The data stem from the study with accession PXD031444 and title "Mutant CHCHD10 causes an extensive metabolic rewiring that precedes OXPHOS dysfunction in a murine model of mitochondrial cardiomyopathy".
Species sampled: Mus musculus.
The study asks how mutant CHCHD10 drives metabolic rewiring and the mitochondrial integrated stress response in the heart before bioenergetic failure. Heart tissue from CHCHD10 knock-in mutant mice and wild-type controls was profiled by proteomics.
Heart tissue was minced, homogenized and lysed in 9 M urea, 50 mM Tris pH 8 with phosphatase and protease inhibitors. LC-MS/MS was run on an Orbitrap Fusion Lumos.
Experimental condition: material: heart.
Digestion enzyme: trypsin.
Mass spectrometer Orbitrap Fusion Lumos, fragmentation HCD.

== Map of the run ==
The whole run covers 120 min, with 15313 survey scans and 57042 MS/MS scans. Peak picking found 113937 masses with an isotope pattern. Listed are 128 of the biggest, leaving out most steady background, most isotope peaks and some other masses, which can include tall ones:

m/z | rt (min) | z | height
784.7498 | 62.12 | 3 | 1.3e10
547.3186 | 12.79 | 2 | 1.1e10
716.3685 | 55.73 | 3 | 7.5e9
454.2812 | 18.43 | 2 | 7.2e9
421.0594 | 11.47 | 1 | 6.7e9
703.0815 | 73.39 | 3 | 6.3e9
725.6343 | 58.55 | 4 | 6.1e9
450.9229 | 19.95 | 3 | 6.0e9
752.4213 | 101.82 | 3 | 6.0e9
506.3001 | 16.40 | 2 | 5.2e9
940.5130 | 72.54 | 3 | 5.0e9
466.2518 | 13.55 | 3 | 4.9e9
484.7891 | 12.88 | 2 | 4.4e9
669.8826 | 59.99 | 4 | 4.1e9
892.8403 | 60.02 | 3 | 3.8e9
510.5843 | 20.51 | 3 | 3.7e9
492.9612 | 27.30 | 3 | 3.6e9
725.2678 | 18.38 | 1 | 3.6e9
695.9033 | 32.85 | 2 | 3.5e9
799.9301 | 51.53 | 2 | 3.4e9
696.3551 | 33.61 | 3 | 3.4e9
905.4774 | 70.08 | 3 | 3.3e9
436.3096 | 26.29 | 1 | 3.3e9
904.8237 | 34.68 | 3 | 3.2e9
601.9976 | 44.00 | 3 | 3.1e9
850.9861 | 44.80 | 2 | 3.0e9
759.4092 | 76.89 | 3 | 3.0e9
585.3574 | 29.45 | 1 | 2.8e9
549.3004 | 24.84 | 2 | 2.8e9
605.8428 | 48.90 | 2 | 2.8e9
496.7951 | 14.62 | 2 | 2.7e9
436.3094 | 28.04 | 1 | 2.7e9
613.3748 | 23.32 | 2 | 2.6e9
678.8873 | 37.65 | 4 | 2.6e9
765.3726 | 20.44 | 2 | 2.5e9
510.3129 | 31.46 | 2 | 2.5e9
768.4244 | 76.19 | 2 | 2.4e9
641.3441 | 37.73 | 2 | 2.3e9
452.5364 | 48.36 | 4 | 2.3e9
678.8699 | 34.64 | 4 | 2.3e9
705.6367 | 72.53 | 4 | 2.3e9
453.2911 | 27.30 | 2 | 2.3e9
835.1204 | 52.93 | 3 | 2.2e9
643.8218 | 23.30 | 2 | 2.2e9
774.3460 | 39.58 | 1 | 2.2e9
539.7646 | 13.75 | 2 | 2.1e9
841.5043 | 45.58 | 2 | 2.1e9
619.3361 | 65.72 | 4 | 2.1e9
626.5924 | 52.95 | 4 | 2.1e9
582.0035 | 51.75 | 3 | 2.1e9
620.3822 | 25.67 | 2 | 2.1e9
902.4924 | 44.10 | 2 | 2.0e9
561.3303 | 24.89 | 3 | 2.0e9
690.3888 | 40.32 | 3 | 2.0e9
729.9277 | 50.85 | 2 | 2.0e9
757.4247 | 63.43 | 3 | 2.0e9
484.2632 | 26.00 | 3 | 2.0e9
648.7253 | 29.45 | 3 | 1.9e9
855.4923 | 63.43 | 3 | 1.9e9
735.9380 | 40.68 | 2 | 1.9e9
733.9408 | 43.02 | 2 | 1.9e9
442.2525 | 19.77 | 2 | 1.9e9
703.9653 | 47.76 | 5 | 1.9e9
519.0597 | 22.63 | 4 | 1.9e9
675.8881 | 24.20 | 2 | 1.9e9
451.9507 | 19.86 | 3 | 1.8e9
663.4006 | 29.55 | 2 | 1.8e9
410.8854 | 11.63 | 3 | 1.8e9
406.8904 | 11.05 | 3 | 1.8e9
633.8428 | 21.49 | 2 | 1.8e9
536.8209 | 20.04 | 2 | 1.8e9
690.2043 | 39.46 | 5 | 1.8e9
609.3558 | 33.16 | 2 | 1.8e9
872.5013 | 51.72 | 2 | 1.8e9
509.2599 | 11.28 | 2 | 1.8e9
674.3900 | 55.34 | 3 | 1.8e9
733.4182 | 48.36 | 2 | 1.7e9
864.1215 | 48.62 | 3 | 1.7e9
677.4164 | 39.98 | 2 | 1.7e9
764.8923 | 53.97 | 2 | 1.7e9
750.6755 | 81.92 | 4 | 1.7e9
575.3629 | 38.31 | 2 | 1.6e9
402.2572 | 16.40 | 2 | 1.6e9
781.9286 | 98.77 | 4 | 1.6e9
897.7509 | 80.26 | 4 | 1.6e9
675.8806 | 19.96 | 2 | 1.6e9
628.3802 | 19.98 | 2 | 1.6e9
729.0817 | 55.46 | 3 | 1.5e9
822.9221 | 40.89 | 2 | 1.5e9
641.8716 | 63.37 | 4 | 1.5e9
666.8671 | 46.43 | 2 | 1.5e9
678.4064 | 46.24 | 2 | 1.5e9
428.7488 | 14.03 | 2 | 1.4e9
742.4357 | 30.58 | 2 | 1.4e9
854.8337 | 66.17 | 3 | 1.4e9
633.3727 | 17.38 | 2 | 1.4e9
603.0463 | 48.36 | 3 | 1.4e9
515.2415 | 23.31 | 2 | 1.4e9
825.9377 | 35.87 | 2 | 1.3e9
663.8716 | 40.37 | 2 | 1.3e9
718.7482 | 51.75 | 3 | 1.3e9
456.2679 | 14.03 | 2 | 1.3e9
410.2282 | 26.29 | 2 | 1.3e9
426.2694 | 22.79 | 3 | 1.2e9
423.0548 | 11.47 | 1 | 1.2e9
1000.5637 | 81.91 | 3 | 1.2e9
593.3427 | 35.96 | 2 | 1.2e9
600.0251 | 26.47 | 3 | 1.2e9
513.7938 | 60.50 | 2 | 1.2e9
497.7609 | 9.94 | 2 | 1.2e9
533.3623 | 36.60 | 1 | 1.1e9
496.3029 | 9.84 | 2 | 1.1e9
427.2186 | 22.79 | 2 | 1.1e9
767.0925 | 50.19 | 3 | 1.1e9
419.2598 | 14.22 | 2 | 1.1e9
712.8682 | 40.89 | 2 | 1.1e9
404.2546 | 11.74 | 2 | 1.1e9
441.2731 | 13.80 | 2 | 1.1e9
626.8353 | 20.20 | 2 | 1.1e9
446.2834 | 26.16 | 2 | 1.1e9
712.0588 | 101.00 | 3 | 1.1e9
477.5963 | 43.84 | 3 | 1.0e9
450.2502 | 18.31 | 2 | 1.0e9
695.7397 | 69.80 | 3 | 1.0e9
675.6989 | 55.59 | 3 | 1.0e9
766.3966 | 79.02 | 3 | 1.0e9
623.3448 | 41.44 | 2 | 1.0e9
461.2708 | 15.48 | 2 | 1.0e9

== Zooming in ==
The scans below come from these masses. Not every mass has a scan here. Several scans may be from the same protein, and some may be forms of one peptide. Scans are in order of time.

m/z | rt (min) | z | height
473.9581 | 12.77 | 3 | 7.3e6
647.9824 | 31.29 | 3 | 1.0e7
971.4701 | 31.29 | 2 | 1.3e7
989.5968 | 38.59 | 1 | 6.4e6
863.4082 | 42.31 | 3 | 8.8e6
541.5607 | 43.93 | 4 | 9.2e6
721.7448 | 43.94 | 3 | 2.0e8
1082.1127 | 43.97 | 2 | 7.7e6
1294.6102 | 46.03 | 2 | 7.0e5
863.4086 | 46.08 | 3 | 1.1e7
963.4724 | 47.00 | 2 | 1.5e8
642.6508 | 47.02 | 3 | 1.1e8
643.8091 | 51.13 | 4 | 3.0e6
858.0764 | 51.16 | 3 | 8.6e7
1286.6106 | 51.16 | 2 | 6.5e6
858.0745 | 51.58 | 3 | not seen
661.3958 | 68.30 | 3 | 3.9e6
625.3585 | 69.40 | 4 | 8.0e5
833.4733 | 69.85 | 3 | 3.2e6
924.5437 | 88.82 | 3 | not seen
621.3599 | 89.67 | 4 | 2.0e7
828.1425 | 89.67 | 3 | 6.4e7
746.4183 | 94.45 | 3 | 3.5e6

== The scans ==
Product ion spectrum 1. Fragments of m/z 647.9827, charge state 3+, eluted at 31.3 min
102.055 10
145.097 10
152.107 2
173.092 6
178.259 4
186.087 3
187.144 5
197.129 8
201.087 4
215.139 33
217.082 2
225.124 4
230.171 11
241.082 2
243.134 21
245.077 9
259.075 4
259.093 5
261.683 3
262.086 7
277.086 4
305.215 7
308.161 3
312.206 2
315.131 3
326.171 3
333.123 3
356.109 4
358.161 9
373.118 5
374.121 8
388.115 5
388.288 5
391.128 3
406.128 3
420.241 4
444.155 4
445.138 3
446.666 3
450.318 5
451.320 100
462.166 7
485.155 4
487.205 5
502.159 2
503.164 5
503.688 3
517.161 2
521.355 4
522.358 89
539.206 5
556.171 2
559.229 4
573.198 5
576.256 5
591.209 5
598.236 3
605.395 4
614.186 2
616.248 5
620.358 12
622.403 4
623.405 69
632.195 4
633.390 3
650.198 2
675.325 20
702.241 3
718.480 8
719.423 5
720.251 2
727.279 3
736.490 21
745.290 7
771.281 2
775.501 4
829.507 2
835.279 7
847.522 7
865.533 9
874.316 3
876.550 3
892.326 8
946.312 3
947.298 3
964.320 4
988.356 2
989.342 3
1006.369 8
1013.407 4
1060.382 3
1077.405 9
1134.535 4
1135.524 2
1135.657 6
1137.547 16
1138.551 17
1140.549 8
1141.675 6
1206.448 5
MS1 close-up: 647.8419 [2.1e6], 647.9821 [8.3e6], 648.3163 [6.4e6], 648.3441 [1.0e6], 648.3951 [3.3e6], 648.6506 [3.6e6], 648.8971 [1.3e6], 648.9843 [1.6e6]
What each peak is:
- imm E, 102.055
- internal TA-CO, 145.097
- internal TA, 173.092
- internal NA, 186.087
- internal AE, 201.087
- a2, 215.139
- internal ED-CO, 217.082
- b2-H2O, 225.124
- internal EE-H2O, 241.082
- b2, 243.134
- internal ED, 245.077
- internal EM[+15.9949]-H2O, 259.075
- internal EE, 259.093
- y2++, 261.683
- internal M[+15.9949]N, 262.086
- internal EM[+15.9949], 277.086
- whole tag, 305.215
- y3++, 312.206
- internal NAE, 315.131
- internal M[+15.9949]NA, 333.123
- internal EDE-H2O, 356.109
- b3, 358.161
- internal EM[+15.9949]N-H2O, 373.118
- internal EDE, 374.121
- internal EEM[+15.9949]-H2O, 388.115
- internal EM[+15.9949]N, 391.128
- internal EEM[+15.9949], 406.128
- y1, 451.320
- internal EM[+15.9949]NA, 462.166
- b4, 487.205
- internal EDEE, 503.164
- y2, 522.358
- b5-H2O, 598.236
- y3-H2O, 605.395
- b5, 616.248
- y3, 623.405
- y4-H2O, 718.480
- b6-H2O, 727.279
- y4, 736.490
- b6, 745.290
- y5-H2O, 847.522
- y5, 865.533
- b7-H2O, 874.316
- b7, 892.326
- b8-H2O, 988.356
- b8-NH3, 989.342
- b8, 1006.369
- b9-CH4SO, 1013.407
- b9-NH3, 1060.382
- b9, 1077.405
- b10, 1206.448
ID: LEDEEEM[+15.9949]NAELTAK[+304.2071], very strong
Protein: Myosin-6 (Myh6, Q02566) (or a close relative)

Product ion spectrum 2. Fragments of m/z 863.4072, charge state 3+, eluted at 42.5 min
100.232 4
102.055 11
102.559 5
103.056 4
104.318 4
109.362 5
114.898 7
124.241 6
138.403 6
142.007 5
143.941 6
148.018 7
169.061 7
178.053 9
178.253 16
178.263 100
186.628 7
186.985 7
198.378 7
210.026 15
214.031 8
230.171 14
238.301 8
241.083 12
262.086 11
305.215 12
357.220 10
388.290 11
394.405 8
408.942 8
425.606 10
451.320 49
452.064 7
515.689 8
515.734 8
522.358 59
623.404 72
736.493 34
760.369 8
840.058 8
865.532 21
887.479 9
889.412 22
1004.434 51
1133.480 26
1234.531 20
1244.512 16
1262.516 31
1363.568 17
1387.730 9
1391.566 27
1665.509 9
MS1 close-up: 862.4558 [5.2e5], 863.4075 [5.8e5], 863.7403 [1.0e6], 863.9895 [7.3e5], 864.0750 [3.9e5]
Compared with scan 1, this peptide measures about 646.27 Da heavier. Shared peaks include scan 1's y1, y2, y3, y4 and y5. Shifted by that mass: that scan's b2 to 889.412 (b7 here), b3 to 1004.434 (b8 here), b4 to 1133.480 (b9 here), b5 to 1262.516 (b10 here), b6 to 1391.566 (b11 here).
What each peak is:
- a1, 102.055
- internal M[+15.9949]N, 262.086
- whole tag, 305.215
- y1, 451.320
- y2, 522.358
- y3, 623.404
- y4, 736.493
- b6, 760.369
- y5, 865.532
- b7, 889.412
- b8, 1004.434
- b9, 1133.480
- a10, 1234.531
- b10-H2O, 1244.512
- b10, 1262.516
- a11, 1363.568
- b11, 1391.566
ID: EMTERLEDEEEM[+15.9949]NAELTAK[+304.2071], very strong
Protein: Myosin-6 (Myh6, Q02566) (or a close relative)

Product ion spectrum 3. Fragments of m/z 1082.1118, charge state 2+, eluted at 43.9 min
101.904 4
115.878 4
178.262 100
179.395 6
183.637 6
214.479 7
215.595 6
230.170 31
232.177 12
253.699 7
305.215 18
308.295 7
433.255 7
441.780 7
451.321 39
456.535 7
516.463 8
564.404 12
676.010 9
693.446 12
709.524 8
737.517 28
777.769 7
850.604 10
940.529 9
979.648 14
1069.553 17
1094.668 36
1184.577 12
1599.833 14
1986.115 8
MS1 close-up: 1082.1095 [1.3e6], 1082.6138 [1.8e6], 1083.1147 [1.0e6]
What each peak is:
- whole tag, 305.215
- y1, 451.321
- y2, 564.404
- y3, 693.446
- a1, 709.524
- b1, 737.517
- b2, 850.604
- b3, 979.648
- y6, 1069.553
- b4, 1094.668
- y7, 1184.577
- b8, 1599.833
ID: [+304.2071]-K[+304.2071]LEDEC[+57.0215]SELK[+304.2071], very strong
Protein: Myosin-6 (Myh6, Q02566) (or a close relative)

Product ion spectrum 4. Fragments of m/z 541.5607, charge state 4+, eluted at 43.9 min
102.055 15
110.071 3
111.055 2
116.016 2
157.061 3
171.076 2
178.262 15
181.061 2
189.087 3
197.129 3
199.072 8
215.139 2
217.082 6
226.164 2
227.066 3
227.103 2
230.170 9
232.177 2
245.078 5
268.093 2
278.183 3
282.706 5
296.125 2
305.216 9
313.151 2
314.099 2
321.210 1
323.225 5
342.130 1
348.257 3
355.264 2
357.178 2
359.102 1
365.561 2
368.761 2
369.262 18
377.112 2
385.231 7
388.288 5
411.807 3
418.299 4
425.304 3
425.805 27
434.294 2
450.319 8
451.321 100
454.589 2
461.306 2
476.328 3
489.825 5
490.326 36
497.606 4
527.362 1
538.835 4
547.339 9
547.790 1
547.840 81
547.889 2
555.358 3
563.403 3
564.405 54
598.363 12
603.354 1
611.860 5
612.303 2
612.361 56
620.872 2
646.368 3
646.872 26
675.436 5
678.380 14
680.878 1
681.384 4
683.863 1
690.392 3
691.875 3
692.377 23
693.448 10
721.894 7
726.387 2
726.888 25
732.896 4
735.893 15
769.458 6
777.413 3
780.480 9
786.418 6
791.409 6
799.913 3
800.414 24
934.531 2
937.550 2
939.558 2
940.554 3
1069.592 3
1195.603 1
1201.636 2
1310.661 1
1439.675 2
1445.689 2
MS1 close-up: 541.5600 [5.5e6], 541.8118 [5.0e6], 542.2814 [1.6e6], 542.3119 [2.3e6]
The same neutral mass as scan 3, at another charge and at about the same time. The peaks in common include scan 3's y1, y2 and y3.
What each peak is:
- imm E, 102.055
- internal SE-CO, 189.087
- internal SE-H2O, 199.072
- internal SE, 217.082
- y1++, 226.164
- internal ED-H2O, 227.066
- internal ED, 245.078
- y2++, 282.706
- whole tag, 305.216
- internal EC[+57.0215]S-H2O, 359.102
- b1++, 369.262
- internal EC[+57.0215]S, 377.112
- b2++, 425.805
- y1-NH3, 434.294
- y1, 451.321
- b3++, 490.326
- b4-H2O++, 538.835
- b4++, 547.840
- y2, 564.405
- b5-H2O++, 603.354
- b5++, 612.361
- y3-H2O, 675.436
- b6-NH3++, 683.863
- b6++, 692.377
- y3, 693.448
- b7-H2O++, 726.888
- b7++, 735.893
- y4, 780.480
- b8-H2O++, 791.409
- b8++, 800.414
ID: [+304.2071]-K[+304.2071]LEDEC[+57.0215]SELK[+304.2071], very strong
Protein: Myosin-6 (Myh6, Q02566) (or a close relative)

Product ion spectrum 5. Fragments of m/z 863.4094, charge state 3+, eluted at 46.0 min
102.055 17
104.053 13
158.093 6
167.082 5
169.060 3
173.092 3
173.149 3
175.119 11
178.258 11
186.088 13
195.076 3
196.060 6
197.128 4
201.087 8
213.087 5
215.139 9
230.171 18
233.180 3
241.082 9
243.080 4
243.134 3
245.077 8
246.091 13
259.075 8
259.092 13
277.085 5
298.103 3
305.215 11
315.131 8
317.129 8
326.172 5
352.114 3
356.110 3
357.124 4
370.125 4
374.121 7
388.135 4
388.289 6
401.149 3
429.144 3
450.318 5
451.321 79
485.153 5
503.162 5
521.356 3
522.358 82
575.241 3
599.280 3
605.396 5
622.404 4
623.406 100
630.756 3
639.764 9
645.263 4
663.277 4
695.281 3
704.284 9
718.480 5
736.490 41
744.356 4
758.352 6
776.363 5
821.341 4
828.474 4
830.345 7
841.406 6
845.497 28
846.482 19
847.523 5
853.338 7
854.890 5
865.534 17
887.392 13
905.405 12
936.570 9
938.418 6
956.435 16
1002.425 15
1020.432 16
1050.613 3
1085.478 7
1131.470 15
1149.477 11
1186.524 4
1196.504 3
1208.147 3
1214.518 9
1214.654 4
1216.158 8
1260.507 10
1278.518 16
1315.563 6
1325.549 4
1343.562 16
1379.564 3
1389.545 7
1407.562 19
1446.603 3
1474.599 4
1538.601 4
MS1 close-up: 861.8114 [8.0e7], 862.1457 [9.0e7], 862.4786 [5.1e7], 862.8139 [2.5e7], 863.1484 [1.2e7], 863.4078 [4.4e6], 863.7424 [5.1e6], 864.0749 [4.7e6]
The same precursor as scan 2, but 3 min later. A modification may sit on another residue here, which would move the fragments between the two sites. The peaks in common include that scan's y1, y2, y3, y4 and y5.
What each peak is:
- a1, 102.055
- imm M, 104.053
- internal NA-CO, 158.093
- internal TA, 173.092
- internal NA, 186.088
- internal LT-H2O, 197.128
- internal AE, 201.087
- b2-CH4SO, 213.087
- internal LT, 215.139
- internal EE-H2O, 241.082
- internal LE, 243.134
- internal ED, 245.077
- internal MN, 246.091
- b2-H2O, 259.075
- internal EE, 259.092
- b2, 277.085
- whole tag, 305.215
- internal NAE, 315.131
- internal MNA, 317.129
- internal EDE-H2O, 356.110
- internal EEE-H2O, 370.125
- internal EDE, 374.121
- internal EEE, 388.135
- y1, 451.321
- internal EDEE, 503.162
- y2, 522.358
- b9++, 575.241
- b5-CH4SO, 599.280
- y3-H2O, 605.396
- y3, 623.406
- b10-H2O++, 630.756
- b10++, 639.764
- b5-H2O, 645.263
- b5, 663.277
- b11-H2O++, 695.281
- b11++, 704.284
- y4-H2O, 718.480
- y4, 736.490
- b6-H2O, 758.352
- b6, 776.363
- b7-CH4SO, 841.406
- y5-H2O, 847.523
- b14-H2O++, 853.338
- y5, 865.534
- b7-H2O, 887.392
- b7, 905.405
- y6, 936.570
- b8-CH4SO, 956.435
- b8-H2O, 1002.425
- b8, 1020.432
- y7, 1050.613
- b9-CH4SO, 1085.478
- b9-H2O, 1131.470
- b9, 1149.477
- b10-CH4SO, 1214.518
- b10-H2O, 1260.507
- b10, 1278.518
- b11-CH4SO, 1343.562
- a11, 1379.564
- b11-H2O, 1389.545
- b11, 1407.562
- b12-CH4SO, 1474.599
- b12, 1538.601
ID: EM[+15.9949]TERLEDEEEMNAELTAK[+304.2071], very strong
Protein: Myosin-6 (Myh6, Q02566) (or a close relative)

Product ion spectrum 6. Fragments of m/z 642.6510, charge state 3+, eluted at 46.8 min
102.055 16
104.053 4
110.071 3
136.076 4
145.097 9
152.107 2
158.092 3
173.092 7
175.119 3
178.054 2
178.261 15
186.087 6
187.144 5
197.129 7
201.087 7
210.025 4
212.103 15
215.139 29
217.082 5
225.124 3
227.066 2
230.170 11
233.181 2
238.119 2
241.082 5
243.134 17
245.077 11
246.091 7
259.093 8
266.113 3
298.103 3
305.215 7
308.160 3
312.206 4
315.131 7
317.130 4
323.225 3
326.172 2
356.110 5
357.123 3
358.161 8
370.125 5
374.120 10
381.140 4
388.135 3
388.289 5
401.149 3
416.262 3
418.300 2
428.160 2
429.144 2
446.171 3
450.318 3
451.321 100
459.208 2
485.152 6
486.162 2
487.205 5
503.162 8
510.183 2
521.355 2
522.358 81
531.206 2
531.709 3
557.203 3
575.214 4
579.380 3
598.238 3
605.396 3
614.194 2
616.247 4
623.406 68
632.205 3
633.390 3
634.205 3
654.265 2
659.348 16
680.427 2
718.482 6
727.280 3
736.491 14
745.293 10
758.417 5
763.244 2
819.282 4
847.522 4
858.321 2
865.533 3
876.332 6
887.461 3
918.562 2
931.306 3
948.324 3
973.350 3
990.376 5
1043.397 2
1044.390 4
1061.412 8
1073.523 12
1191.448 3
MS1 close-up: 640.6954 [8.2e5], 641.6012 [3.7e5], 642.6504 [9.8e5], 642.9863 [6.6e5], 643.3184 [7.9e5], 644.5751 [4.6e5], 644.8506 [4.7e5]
Against scan 1, the neutral mass is about 16.00 Da lighter. Shared peaks include scan 1's b5, b6, y1, y2, y3, y3++, y4 and y5. Moved by the same mass: that scan's b7 to 876.332, b8 to 990.376, b9 to 1061.412.
What each peak is:
- imm E, 102.055
- imm M, 104.053
- internal TA-CO, 145.097
- internal NA-CO, 158.092
- internal TA, 173.092
- internal NA, 186.087
- internal AE, 201.087
- a2, 215.139
- internal ED-CO, 217.082
- b2-H2O, 225.124
- internal ED-H2O, 227.066
- internal EE-H2O, 241.082
- b2, 243.134
- internal ED, 245.077
- internal MN, 246.091
- internal EE, 259.093
- whole tag, 305.215
- y3++, 312.206
- internal NAE, 315.131
- internal MNA, 317.130
- internal EDE-H2O, 356.110
- b3, 358.161
- internal EEE-H2O, 370.125
- internal EDE, 374.120
- internal EEE, 388.135
- internal EMNA, 446.171
- y1, 451.321
- a4, 459.208
- b4, 487.205
- internal EDEE, 503.162
- y2, 522.358
- b5-H2O, 598.238
- y3-H2O, 605.396
- b5, 616.247
- y3, 623.406
- y4-H2O, 718.482
- b6-H2O, 727.280
- y4, 736.491
- b6, 745.293
- y5-H2O, 847.522
- b7-H2O, 858.321
- y5, 865.533
- b7, 876.332
- y6-H2O, 918.562
- b8-NH3, 973.350
- b8, 990.376
- b9-H2O, 1043.397
- b9-NH3, 1044.390
- b9, 1061.412
ID: LEDEEEMNAELTAK[+304.2071], very strong
Protein: Myosin-6 (Myh6, Q02566) (or a close relative)

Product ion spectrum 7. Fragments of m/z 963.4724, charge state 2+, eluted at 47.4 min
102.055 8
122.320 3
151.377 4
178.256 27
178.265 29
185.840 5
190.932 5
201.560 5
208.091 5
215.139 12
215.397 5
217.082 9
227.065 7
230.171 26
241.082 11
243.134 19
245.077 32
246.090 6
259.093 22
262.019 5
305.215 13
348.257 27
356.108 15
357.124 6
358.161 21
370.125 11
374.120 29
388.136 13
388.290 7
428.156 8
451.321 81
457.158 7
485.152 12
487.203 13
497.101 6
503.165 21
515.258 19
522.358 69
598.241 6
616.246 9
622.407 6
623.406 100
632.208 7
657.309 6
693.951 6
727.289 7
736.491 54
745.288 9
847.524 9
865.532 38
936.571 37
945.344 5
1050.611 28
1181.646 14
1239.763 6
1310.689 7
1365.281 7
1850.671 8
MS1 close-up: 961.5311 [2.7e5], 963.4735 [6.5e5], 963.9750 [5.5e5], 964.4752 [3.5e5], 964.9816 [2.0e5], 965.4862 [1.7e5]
The same neutral mass as scan 6, at another charge. The peaks in common include that scan's b4, b5, b6, y1, y2, y3, y4 and y5.
What each peak is:
- imm E, 102.055
- a2, 215.139
- internal ED-CO, 217.082
- internal ED-H2O, 227.065
- internal EE-H2O, 241.082
- b2, 243.134
- internal ED, 245.077
- internal MN, 246.090
- internal EE, 259.093
- whole tag, 305.215
- internal EDE-H2O, 356.108
- b3, 358.161
- internal EEE-H2O, 370.125
- internal EDE, 374.120
- internal EEE, 388.136
- y1, 451.321
- b4, 487.203
- internal EDEE, 503.165
- y2, 522.358
- b5-H2O, 598.241
- b5, 616.246
- y3, 623.406
- y4, 736.491
- b6, 745.288
- y5-H2O, 847.524
- y5, 865.532
- y6, 936.571
- y7, 1050.611
- y8, 1181.646
- y9, 1310.689
ID: LEDEEEMNAELTAK[+304.2071], very strong
Protein: Myosin-6 (Myh6, Q02566) (or a close relative)

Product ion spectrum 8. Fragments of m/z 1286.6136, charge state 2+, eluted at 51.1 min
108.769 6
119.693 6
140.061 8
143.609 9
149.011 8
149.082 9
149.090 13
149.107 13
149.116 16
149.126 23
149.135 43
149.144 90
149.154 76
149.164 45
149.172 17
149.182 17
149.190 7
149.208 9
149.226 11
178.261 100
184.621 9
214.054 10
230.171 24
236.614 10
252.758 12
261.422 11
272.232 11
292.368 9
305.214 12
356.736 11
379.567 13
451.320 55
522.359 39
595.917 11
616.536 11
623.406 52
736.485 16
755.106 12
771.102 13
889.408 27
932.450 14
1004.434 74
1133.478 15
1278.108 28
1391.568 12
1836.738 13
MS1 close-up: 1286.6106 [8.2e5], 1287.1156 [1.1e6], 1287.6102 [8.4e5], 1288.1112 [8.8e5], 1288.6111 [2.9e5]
Compared with scan 2, this peptide measures about 15.99 Da lighter. The peaks in common include that scan's b7, b8, b9, b11, y1, y2, y3 and y4.
What each peak is:
- whole tag, 305.214
- y1, 451.320
- y2, 522.359
- y3, 623.406
- y4, 736.485
- b7, 889.408
- b8, 1004.434
- b9, 1133.478
- precursor-NH3++, 1278.108
- b11, 1391.568
- b15, 1836.738
ID: EMTERLEDEEEMNAELTAK[+304.2071], strong
Protein: Myosin-6 (Myh6, Q02566) (or a close relative)

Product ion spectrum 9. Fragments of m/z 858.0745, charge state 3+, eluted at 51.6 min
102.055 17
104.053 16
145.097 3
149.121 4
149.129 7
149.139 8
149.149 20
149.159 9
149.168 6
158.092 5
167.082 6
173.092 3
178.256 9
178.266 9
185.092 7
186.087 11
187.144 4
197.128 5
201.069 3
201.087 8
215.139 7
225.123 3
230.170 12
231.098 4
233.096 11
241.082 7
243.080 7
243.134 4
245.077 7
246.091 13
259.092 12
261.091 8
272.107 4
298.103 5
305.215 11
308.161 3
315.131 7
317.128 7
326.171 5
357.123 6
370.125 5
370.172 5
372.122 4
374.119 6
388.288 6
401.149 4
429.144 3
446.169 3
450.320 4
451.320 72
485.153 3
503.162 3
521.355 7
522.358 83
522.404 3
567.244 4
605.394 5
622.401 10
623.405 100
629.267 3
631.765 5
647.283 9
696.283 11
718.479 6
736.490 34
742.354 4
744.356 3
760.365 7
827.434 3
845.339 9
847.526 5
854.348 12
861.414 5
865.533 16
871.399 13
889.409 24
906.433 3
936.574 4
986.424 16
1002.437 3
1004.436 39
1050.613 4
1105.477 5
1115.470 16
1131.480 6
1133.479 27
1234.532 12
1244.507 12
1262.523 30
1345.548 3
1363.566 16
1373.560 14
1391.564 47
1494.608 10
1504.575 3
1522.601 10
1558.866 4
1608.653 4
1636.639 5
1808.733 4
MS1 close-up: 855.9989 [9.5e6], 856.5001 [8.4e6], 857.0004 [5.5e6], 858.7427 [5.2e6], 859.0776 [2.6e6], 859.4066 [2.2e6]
Same neutral mass as scan 8, at another charge and at about the same time. Recurring here: scan 8's b7, b8, b9, b11, y1, y2, y3 and y4.
What each peak is:
- a1, 102.055
- imm M, 104.053
- internal TA-CO, 145.097
- internal NA-CO, 158.092
- internal TA, 173.092
- internal NA, 186.087
- internal LT-CO, 187.144
- internal LT-H2O, 197.128
- internal AE, 201.087
- internal LT, 215.139
- internal LE-H2O, 225.123
- internal TE, 231.098
- a2, 233.096
- internal EE-H2O, 241.082
- b2-H2O, 243.080
- internal LE, 243.134
- internal ED, 245.077
- internal MN, 246.091
- internal EE, 259.092
- b2, 261.091
- whole tag, 305.215
- internal NAE, 315.131
- internal MNA, 317.128
- internal EDE, 374.119
- internal EMNA, 446.169
- y1, 451.320
- internal EDEE, 503.162
- y2, 522.358
- b9++, 567.244
- y3-H2O, 605.394
- y3, 623.405
- b5-H2O, 629.267
- b10++, 631.765
- b5, 647.283
- b11++, 696.283
- y4-H2O, 718.479
- y4, 736.490
- b6-H2O, 742.354
- b6, 760.365
- b14-H2O++, 845.339
- y5-H2O, 847.526
- b14++, 854.348
- a7, 861.414
- y5, 865.533
- b7-H2O, 871.399
- b7, 889.409
- y6, 936.574
- b8-H2O, 986.424
- b8, 1004.436
- y7, 1050.613
- a9, 1105.477
- b9-H2O, 1115.470
- b9, 1133.479
- a10, 1234.532
- b10-H2O, 1244.507
- b10, 1262.523
- a11, 1363.566
- b11-H2O, 1373.560
- b11, 1391.564
- a12, 1494.608
- b12, 1522.601
- a13, 1608.653
- b13, 1636.639
ID: EMTERLEDEEEMNAELTAK[+304.2071], very strong
Protein: Myosin-6 (Myh6, Q02566) (or a close relative)

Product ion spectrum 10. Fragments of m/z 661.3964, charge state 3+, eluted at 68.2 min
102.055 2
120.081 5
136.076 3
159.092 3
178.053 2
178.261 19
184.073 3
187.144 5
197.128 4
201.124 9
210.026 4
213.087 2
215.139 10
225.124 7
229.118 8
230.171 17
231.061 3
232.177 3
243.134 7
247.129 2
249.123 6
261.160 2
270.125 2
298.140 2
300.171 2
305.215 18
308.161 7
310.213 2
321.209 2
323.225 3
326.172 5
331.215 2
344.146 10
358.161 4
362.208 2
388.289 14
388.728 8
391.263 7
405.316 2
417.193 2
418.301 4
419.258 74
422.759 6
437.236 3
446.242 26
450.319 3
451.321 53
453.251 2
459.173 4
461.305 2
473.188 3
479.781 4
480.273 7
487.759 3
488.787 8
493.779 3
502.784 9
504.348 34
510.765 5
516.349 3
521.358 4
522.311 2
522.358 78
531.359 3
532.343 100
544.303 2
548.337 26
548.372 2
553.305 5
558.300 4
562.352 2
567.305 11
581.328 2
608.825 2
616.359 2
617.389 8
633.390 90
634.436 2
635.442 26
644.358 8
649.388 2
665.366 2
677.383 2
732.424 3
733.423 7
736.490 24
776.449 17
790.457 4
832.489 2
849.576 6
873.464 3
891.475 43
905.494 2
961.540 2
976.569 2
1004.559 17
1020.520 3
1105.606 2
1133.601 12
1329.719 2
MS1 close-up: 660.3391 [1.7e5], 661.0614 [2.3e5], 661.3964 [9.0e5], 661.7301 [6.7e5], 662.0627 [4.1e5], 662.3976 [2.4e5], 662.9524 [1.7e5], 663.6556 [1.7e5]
What each peak is:
- imm E, 102.055
- whole tag, 305.215
- b3++, 331.215
- internal DID, 344.146
- internal DLE, 358.161
- b4++, 388.728
- a1, 405.316
- b5-H2O++, 437.236
- b5++, 446.242
- y1, 451.321
- internal DIDD, 459.173
- internal DDLE, 473.188
- b6-H2O++, 493.779
- b6++, 502.784
- y2-H2O, 504.348
- y2, 522.358
- b2, 548.337
- b7-H2O++, 558.300
- b7++, 567.305
- y3, 635.442
- b9-H2O++, 665.366
- y4, 736.490
- b4, 776.449
- y5, 849.576
- b5-H2O, 873.464
- b5, 891.475
- a6, 976.569
- b6, 1004.559
- a7, 1105.606
- b7, 1133.601
- b9-H2O, 1329.719
ID: K[+304.2071]DIDDLELTLAK[+304.2071], strong
Protein: Myosin-6 (Myh6, Q02566) (or a close relative)

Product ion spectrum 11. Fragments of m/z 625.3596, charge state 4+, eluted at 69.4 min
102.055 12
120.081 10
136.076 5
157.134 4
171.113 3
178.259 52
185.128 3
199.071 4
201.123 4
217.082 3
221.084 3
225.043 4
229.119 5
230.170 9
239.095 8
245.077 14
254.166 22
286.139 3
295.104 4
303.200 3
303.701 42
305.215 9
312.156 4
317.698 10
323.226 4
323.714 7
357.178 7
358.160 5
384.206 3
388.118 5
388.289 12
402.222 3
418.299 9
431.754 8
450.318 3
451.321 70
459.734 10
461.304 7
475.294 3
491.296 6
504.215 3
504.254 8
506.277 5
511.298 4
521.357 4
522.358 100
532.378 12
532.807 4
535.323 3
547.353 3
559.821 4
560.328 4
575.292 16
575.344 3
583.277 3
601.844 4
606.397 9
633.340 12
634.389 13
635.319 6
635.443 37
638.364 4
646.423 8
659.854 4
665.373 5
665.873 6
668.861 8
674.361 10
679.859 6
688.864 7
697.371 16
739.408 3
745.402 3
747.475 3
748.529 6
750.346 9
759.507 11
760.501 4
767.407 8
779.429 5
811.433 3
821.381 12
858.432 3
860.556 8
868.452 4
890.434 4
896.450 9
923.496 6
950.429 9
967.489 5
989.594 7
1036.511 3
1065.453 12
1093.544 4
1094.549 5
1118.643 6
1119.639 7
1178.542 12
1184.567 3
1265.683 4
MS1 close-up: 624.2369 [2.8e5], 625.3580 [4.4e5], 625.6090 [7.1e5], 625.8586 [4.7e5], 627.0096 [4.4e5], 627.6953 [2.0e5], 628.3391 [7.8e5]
What each peak is:
- imm E, 102.055
- internal GLD, 286.139
- whole tag, 305.215
- b3++, 323.714
- internal AGLD, 357.178
- internal LDE, 358.160
- y1, 451.321
- y2, 522.358
- b2, 532.378
- b7++, 559.821
- b7++ isotope, 560.328
- b8++, 633.340
- y3, 635.443
- b3, 646.423
- b9-H2O++, 659.854
- b9++, 668.861
- b10-NH3++, 688.864
- b10++, 697.371
- b11-NH3++, 745.402
- y4, 748.529
- b4, 759.507
- b12++, 811.433
- b5, 860.556
- b6, 989.594
- b7, 1118.643
- b7 isotope, 1119.639
- b8, 1265.683
ID: VK[+304.2071]NLTEEM[+15.9949]AGLDEIIAK[+304.2071], very strong
Protein: Myosin-6 (Myh6, Q02566)

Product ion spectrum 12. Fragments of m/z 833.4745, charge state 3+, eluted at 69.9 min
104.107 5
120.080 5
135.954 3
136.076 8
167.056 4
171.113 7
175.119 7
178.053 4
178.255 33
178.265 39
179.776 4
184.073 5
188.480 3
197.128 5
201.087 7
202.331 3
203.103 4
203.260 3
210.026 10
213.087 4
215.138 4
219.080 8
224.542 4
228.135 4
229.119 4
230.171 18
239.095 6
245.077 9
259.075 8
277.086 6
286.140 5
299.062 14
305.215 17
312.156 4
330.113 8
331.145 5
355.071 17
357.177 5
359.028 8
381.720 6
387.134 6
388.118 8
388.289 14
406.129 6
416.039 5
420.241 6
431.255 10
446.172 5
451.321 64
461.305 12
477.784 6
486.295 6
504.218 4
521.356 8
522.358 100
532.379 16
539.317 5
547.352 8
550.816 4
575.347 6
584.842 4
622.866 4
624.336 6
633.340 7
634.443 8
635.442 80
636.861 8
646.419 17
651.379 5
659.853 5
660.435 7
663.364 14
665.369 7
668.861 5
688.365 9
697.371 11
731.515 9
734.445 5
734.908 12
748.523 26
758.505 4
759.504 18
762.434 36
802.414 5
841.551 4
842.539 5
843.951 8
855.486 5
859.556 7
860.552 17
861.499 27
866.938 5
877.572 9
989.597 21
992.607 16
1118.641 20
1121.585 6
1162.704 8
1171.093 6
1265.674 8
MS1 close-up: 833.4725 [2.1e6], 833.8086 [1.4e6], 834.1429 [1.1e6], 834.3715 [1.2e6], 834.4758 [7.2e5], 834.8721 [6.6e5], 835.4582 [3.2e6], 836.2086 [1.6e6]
The same neutral mass as scan 11, at another charge and at about the same time. The peaks in common include scan 11's b8, b8++, b9++, b10++, y1, y2, y3 and y4.
What each peak is:
- internal GL, 171.113
- internal LT-H2O, 197.128
- internal LT, 215.138
- internal M[+15.9949]A, 219.080
- internal NL, 228.135
- internal LD, 229.119
- internal DE, 245.077
- internal EM[+15.9949]-H2O, 259.075
- internal EM[+15.9949], 277.086
- internal GLD, 286.140
- whole tag, 305.215
- internal AGLD, 357.177
- internal EEM[+15.9949]-H2O, 388.118
- internal EEM[+15.9949], 406.129
- y1, 451.321
- b6-H2O++, 486.295
- y2, 522.358
- b2, 532.379
- internal K[+304.2071]N, 547.352
- b7-H2O++, 550.816
- b8-H2O++, 624.336
- b8++, 633.340
- y3, 635.442
- b3, 646.419
- b9-H2O++, 659.853
- internal K[+304.2071]NL, 660.435
- b9++, 668.861
- b10-H2O++, 688.365
- b10++, 697.371
- a4, 731.515
- y4, 748.523
- b4, 759.504
- b12-H2O++, 802.414
- b5-H2O, 842.539
- y5-H2O, 859.556
- b5, 860.552
- b13-H2O++, 866.938
- y5, 877.572
- b6, 989.597
- b7, 1118.641
- y8, 1162.704
- b8, 1265.674
ID: VK[+304.2071]NLTEEM[+15.9949]AGLDEIIAK[+304.2071], very strong
Protein: Myosin-6 (Myh6, Q02566)

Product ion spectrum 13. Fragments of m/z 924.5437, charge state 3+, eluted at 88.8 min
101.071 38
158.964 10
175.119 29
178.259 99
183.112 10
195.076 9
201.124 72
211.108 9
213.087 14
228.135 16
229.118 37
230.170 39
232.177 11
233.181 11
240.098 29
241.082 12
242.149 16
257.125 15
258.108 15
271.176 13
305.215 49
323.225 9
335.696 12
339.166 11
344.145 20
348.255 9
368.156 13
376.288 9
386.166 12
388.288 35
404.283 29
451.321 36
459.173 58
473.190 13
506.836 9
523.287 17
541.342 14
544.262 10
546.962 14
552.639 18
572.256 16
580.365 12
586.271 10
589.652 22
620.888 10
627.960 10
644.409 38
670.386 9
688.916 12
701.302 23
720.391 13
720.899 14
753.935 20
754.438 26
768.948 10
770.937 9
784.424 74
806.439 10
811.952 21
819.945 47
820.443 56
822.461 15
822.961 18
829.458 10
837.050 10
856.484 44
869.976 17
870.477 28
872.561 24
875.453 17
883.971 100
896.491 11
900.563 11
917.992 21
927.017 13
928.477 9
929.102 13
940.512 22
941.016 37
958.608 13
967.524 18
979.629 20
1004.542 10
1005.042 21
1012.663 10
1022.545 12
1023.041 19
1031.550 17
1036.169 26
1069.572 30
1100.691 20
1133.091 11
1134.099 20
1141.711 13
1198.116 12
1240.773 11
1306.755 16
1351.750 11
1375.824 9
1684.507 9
What each peak is:
- a2, 201.124
- b2-H2O, 211.108
- b2, 229.118
- whole tag, 305.215
- b3, 344.145
- y1, 451.321
- b4, 459.173
- internal DDLE, 473.190
- y3++, 506.836
- a5, 544.262
- b5, 572.256
- y2, 580.365
- y5++, 620.888
- b6, 701.302
- y6++, 837.050
- y7++, 872.561
- y8++, 929.102
- y9++, 979.629
- y3, 1012.663
- y10++, 1036.169
- y11++, 1100.691
- y4, 1141.711
- y5, 1240.773
ID: DIDDLELTLAK[+304.2071]VEK[+304.2071]EK[+304.2071], very strong
Protein: Myosin-6 (Myh6, Q02566) (or a close relative)

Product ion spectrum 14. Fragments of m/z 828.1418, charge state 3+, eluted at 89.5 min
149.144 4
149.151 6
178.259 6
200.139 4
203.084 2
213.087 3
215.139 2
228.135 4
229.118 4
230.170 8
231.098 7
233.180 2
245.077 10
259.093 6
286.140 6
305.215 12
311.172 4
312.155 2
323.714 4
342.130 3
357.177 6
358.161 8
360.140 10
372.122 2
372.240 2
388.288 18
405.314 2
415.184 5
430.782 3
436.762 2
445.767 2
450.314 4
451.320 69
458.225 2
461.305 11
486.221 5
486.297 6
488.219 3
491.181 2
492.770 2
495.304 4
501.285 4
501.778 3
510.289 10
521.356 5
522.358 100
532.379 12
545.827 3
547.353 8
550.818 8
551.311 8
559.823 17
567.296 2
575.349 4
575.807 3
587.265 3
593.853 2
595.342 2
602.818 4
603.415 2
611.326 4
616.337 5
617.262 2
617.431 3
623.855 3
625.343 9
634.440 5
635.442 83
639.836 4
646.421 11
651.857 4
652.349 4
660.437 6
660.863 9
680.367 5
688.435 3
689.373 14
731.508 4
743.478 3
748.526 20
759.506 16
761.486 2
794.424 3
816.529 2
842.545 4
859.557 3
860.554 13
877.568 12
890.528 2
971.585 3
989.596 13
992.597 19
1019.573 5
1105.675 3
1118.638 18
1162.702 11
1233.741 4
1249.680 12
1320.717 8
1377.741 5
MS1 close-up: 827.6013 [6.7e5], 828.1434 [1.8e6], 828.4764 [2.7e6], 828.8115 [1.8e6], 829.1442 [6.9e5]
Compared with scan 12, this peptide measures about 16.00 Da lighter. Recurring here: that scan's b6, b7, y1, y2, y3, y4, y5 and y8. Shifted by that mass, divided by the ion's charge: scan 12's b8 to 1249.680, b8++ to 625.343, b9++ to 660.863, b10++ to 689.373.
What each peak is:
- internal NL-CO, 200.139
- internal MA, 203.084
- internal TE-H2O, 213.087
- internal LT, 215.139
- internal NL, 228.135
- internal LD, 229.118
- internal TE, 231.098
- internal DE, 245.077
- internal EE, 259.093
- internal GLD, 286.140
- whole tag, 305.215
- b3++, 323.714
- internal TEE-H2O, 342.130
- internal AGLD, 357.177
- internal LDE, 358.161
- internal TEE, 360.140
- internal GLDE, 415.184
- b5++, 430.782
- y1, 451.320
- internal NLTE, 458.225
- b6-H2O++, 486.297
- internal TEEM, 491.181
- b6++, 495.304
- y2, 522.358
- b2, 532.379
- internal K[+304.2071]N, 547.353
- b7-H2O++, 550.818
- b7-NH3++, 551.311
- b7++, 559.823
- b8-H2O++, 616.337
- y3-H2O, 617.431
- b8++, 625.343
- y3, 635.442
- b3, 646.421
- b9-H2O++, 651.857
- b9-NH3++, 652.349
- internal K[+304.2071]NL, 660.437
- b9++, 660.863
- b10-H2O++, 680.367
- b10++, 689.373
- a4, 731.508
- y4, 748.526
- b4, 759.506
- internal K[+304.2071]NLT, 761.486
- b12-H2O++, 794.424
- b5-H2O, 842.545
- y5-H2O, 859.557
- b5, 860.554
- y5, 877.568
- b6-H2O, 971.585
- b6, 989.596
- y6, 992.597
- y7, 1105.675
- b7, 1118.638
- y8, 1162.702
- y9, 1233.741
- b8, 1249.680
- b9, 1320.717
- b10, 1377.741
ID: VK[+304.2071]NLTEEMAGLDEIIAK[+304.2071], very strong
Protein: Myosin-6 (Myh6, Q02566)

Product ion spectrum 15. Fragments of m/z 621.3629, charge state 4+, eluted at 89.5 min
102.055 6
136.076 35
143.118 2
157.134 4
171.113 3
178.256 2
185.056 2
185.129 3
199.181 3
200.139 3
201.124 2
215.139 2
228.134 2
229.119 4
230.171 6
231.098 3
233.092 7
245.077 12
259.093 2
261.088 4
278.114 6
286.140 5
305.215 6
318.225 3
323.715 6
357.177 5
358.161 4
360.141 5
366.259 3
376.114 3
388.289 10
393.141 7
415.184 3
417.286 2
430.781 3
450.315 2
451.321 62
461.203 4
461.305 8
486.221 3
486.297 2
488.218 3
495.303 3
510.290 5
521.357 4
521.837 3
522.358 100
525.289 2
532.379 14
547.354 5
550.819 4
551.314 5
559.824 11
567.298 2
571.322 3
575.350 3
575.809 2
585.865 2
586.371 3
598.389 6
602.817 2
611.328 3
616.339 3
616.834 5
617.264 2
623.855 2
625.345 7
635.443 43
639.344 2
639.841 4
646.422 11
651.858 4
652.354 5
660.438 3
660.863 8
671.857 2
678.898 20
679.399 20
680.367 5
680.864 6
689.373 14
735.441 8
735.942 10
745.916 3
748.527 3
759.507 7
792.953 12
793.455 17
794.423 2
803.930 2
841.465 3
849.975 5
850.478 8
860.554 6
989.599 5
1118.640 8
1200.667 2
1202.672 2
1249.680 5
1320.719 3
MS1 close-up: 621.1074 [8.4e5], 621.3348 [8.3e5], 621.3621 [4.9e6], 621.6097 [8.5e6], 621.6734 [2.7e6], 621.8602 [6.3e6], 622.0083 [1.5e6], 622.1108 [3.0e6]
The same neutral mass as scan 14, at another charge and at about the same time. The peaks in common include that scan's b8++, b9, b9++, b10++, y1, y2, y3 and y4.
What each peak is:
- imm E, 102.055
- internal GL-CO, 143.118
- internal IA-CO, 157.134
- internal GL, 171.113
- internal IA, 185.129
- internal NL-CO, 200.139
- internal LD-CO, 201.124
- internal LT, 215.139
- internal NL, 228.134
- internal LD, 229.119
- internal TE, 231.098
- internal DE, 245.077
- internal EE, 259.093
- internal GLD, 286.140
- whole tag, 305.215
- y3++, 318.225
- b3++, 323.715
- internal AGLD, 357.177
- internal LDE, 358.161
- internal TEE, 360.141
- internal GLDE, 415.184
- b5++, 430.781
- y1, 451.321
- b6-H2O++, 486.297
- b6++, 495.303
- y2, 522.358
- b2, 532.379
- internal K[+304.2071]N, 547.354
- b7-H2O++, 550.819
- b7-NH3++, 551.314
- b7++, 559.824
- b8-H2O++, 616.339
- b8-NH3++, 616.834
- b8++, 625.345
- y3, 635.443
- b3, 646.422
- b9-H2O++, 651.858
- b9-NH3++, 652.354
- internal K[+304.2071]NL, 660.438
- b9++, 660.863
- b10-H2O++, 680.367
- b10-NH3++, 680.864
- b10++, 689.373
- b11++, 745.916
- y4, 748.527
- b4, 759.507
- b12-H2O++, 794.423
- b5, 860.554
- b6, 989.599
- b7, 1118.640
- b8, 1249.680
- b9, 1320.719
ID: VK[+304.2071]NLTEEMAGLDEIIAK[+304.2071], strong
Protein: Myosin-6 (Myh6, Q02566)

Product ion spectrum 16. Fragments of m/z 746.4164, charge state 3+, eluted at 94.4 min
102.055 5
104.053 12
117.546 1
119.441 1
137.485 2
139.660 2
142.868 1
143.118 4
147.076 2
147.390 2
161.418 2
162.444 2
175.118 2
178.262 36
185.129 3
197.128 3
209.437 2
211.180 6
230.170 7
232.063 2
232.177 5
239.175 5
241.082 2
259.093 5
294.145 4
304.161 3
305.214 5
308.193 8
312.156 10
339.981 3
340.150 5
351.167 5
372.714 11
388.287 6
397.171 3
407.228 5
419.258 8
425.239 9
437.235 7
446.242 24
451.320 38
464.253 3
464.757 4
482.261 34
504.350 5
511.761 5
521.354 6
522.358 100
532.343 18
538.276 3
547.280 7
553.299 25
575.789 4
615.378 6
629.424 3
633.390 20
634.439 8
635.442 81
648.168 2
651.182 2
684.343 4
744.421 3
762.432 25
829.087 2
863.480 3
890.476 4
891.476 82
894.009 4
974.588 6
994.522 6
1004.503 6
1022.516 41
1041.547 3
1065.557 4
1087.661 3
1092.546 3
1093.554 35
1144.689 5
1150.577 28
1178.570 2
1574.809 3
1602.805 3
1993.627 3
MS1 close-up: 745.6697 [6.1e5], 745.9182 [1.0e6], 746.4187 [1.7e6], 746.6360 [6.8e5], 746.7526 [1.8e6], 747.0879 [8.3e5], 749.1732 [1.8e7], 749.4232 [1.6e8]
Relative to scan 14, this peptide measures about 245.18 Da lighter. Shared peaks include that scan's y1, y2 and y3.
What each peak is:
- imm E, 102.055
- imm M, 104.053
- internal IA, 185.129
- internal EE-H2O, 241.082
- internal EE, 259.093
- whole tag, 305.214
- internal LD[-18.0106]E, 340.150
- internal GLD[-18.0106]E, 397.171
- b1, 419.258
- y1, 451.320
- a2, 504.350
- y2, 522.358
- b2, 532.343
- b3-H2O, 615.378
- b3, 633.390
- y3, 635.442
- b4-H2O, 744.421
- b4, 762.432
- a5, 863.480
- b5, 891.476
- y6, 974.588
- a6, 994.522
- b6-H2O, 1004.503
- b6, 1022.516
- a7, 1065.557
- y7, 1087.661
- b7, 1093.554
- y8, 1144.689
- b8, 1150.577
- a12, 1574.809
- b12, 1602.805
ID: [+304.2071]-NLTEEMAGLD[-18.0106]EIIAK[+304.2071], weak; alternatively [+304.2071]-NLTEEMAGLDE[-18.0106]IIAK[+304.2071], very weak
These differ only in where the modification sits.
Protein: Myosin-6 (Myh6, Q02566)

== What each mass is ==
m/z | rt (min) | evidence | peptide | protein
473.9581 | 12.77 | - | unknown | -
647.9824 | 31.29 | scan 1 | LEDEEEM[+15.9949]NAELTAK[+304.2071] | Myh6 (or a close relative)
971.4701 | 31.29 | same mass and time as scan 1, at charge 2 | LEDEEEM[+15.9949]NAELTAK[+304.2071] | Myh6 (or a close relative)
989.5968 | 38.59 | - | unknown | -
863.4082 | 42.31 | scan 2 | EMTERLEDEEEM[+15.9949]NAELTAK[+304.2071] | Myh6 (or a close relative)
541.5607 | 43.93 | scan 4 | [+304.2071]-K[+304.2071]LEDEC[+57.0215]SELK[+304.2071] | Myh6 (or a close relative)
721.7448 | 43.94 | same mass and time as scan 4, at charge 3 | [+304.2071]-K[+304.2071]LEDEC[+57.0215]SELK[+304.2071] | Myh6 (or a close relative)
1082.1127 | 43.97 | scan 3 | [+304.2071]-K[+304.2071]LEDEC[+57.0215]SELK[+304.2071] | Myh6 (or a close relative)
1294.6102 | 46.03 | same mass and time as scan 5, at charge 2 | EM[+15.9949]TERLEDEEEMNAELTAK[+304.2071] | Myh6 (or a close relative)
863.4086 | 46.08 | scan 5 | EM[+15.9949]TERLEDEEEMNAELTAK[+304.2071] | Myh6 (or a close relative)
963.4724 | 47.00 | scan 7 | LEDEEEMNAELTAK[+304.2071] | Myh6 (or a close relative)
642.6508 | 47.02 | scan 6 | LEDEEEMNAELTAK[+304.2071] | Myh6 (or a close relative)
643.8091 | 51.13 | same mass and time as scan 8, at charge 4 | EMTERLEDEEEMNAELTAK[+304.2071] | Myh6 (or a close relative)
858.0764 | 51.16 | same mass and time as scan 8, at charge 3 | EMTERLEDEEEMNAELTAK[+304.2071] | Myh6 (or a close relative)
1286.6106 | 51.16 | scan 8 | EMTERLEDEEEMNAELTAK[+304.2071] | Myh6 (or a close relative)
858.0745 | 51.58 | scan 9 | EMTERLEDEEEMNAELTAK[+304.2071] | Myh6 (or a close relative)
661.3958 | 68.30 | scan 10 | K[+304.2071]DIDDLELTLAK[+304.2071] | Myh6 (or a close relative)
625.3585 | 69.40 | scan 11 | VK[+304.2071]NLTEEM[+15.9949]AGLDEIIAK[+304.2071] | Myh6
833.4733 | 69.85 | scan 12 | VK[+304.2071]NLTEEM[+15.9949]AGLDEIIAK[+304.2071] | Myh6
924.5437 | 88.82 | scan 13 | DIDDLELTLAK[+304.2071]VEK[+304.2071]EK[+304.2071] | Myh6 (or a close relative)
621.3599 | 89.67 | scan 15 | VK[+304.2071]NLTEEMAGLDEIIAK[+304.2071] | Myh6
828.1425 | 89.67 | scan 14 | VK[+304.2071]NLTEEMAGLDEIIAK[+304.2071] | Myh6
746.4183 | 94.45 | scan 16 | [+304.2071]-NLTEEMAGLD[-18.0106]EIIAK[+304.2071] (site uncertain) | Myh6

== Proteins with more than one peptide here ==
- Scans 1, 2, 3, 4, 5, 6, 7, 8, 9, 10, 11, 12, 13, 14, 15 and 16: 7 peptides of Myosin-6 (Myh6, Q02566). These scans cover residues 923-941, 944-970 and 977-993 of its 1938 residues. 5 of the peptides could also come from a close relative.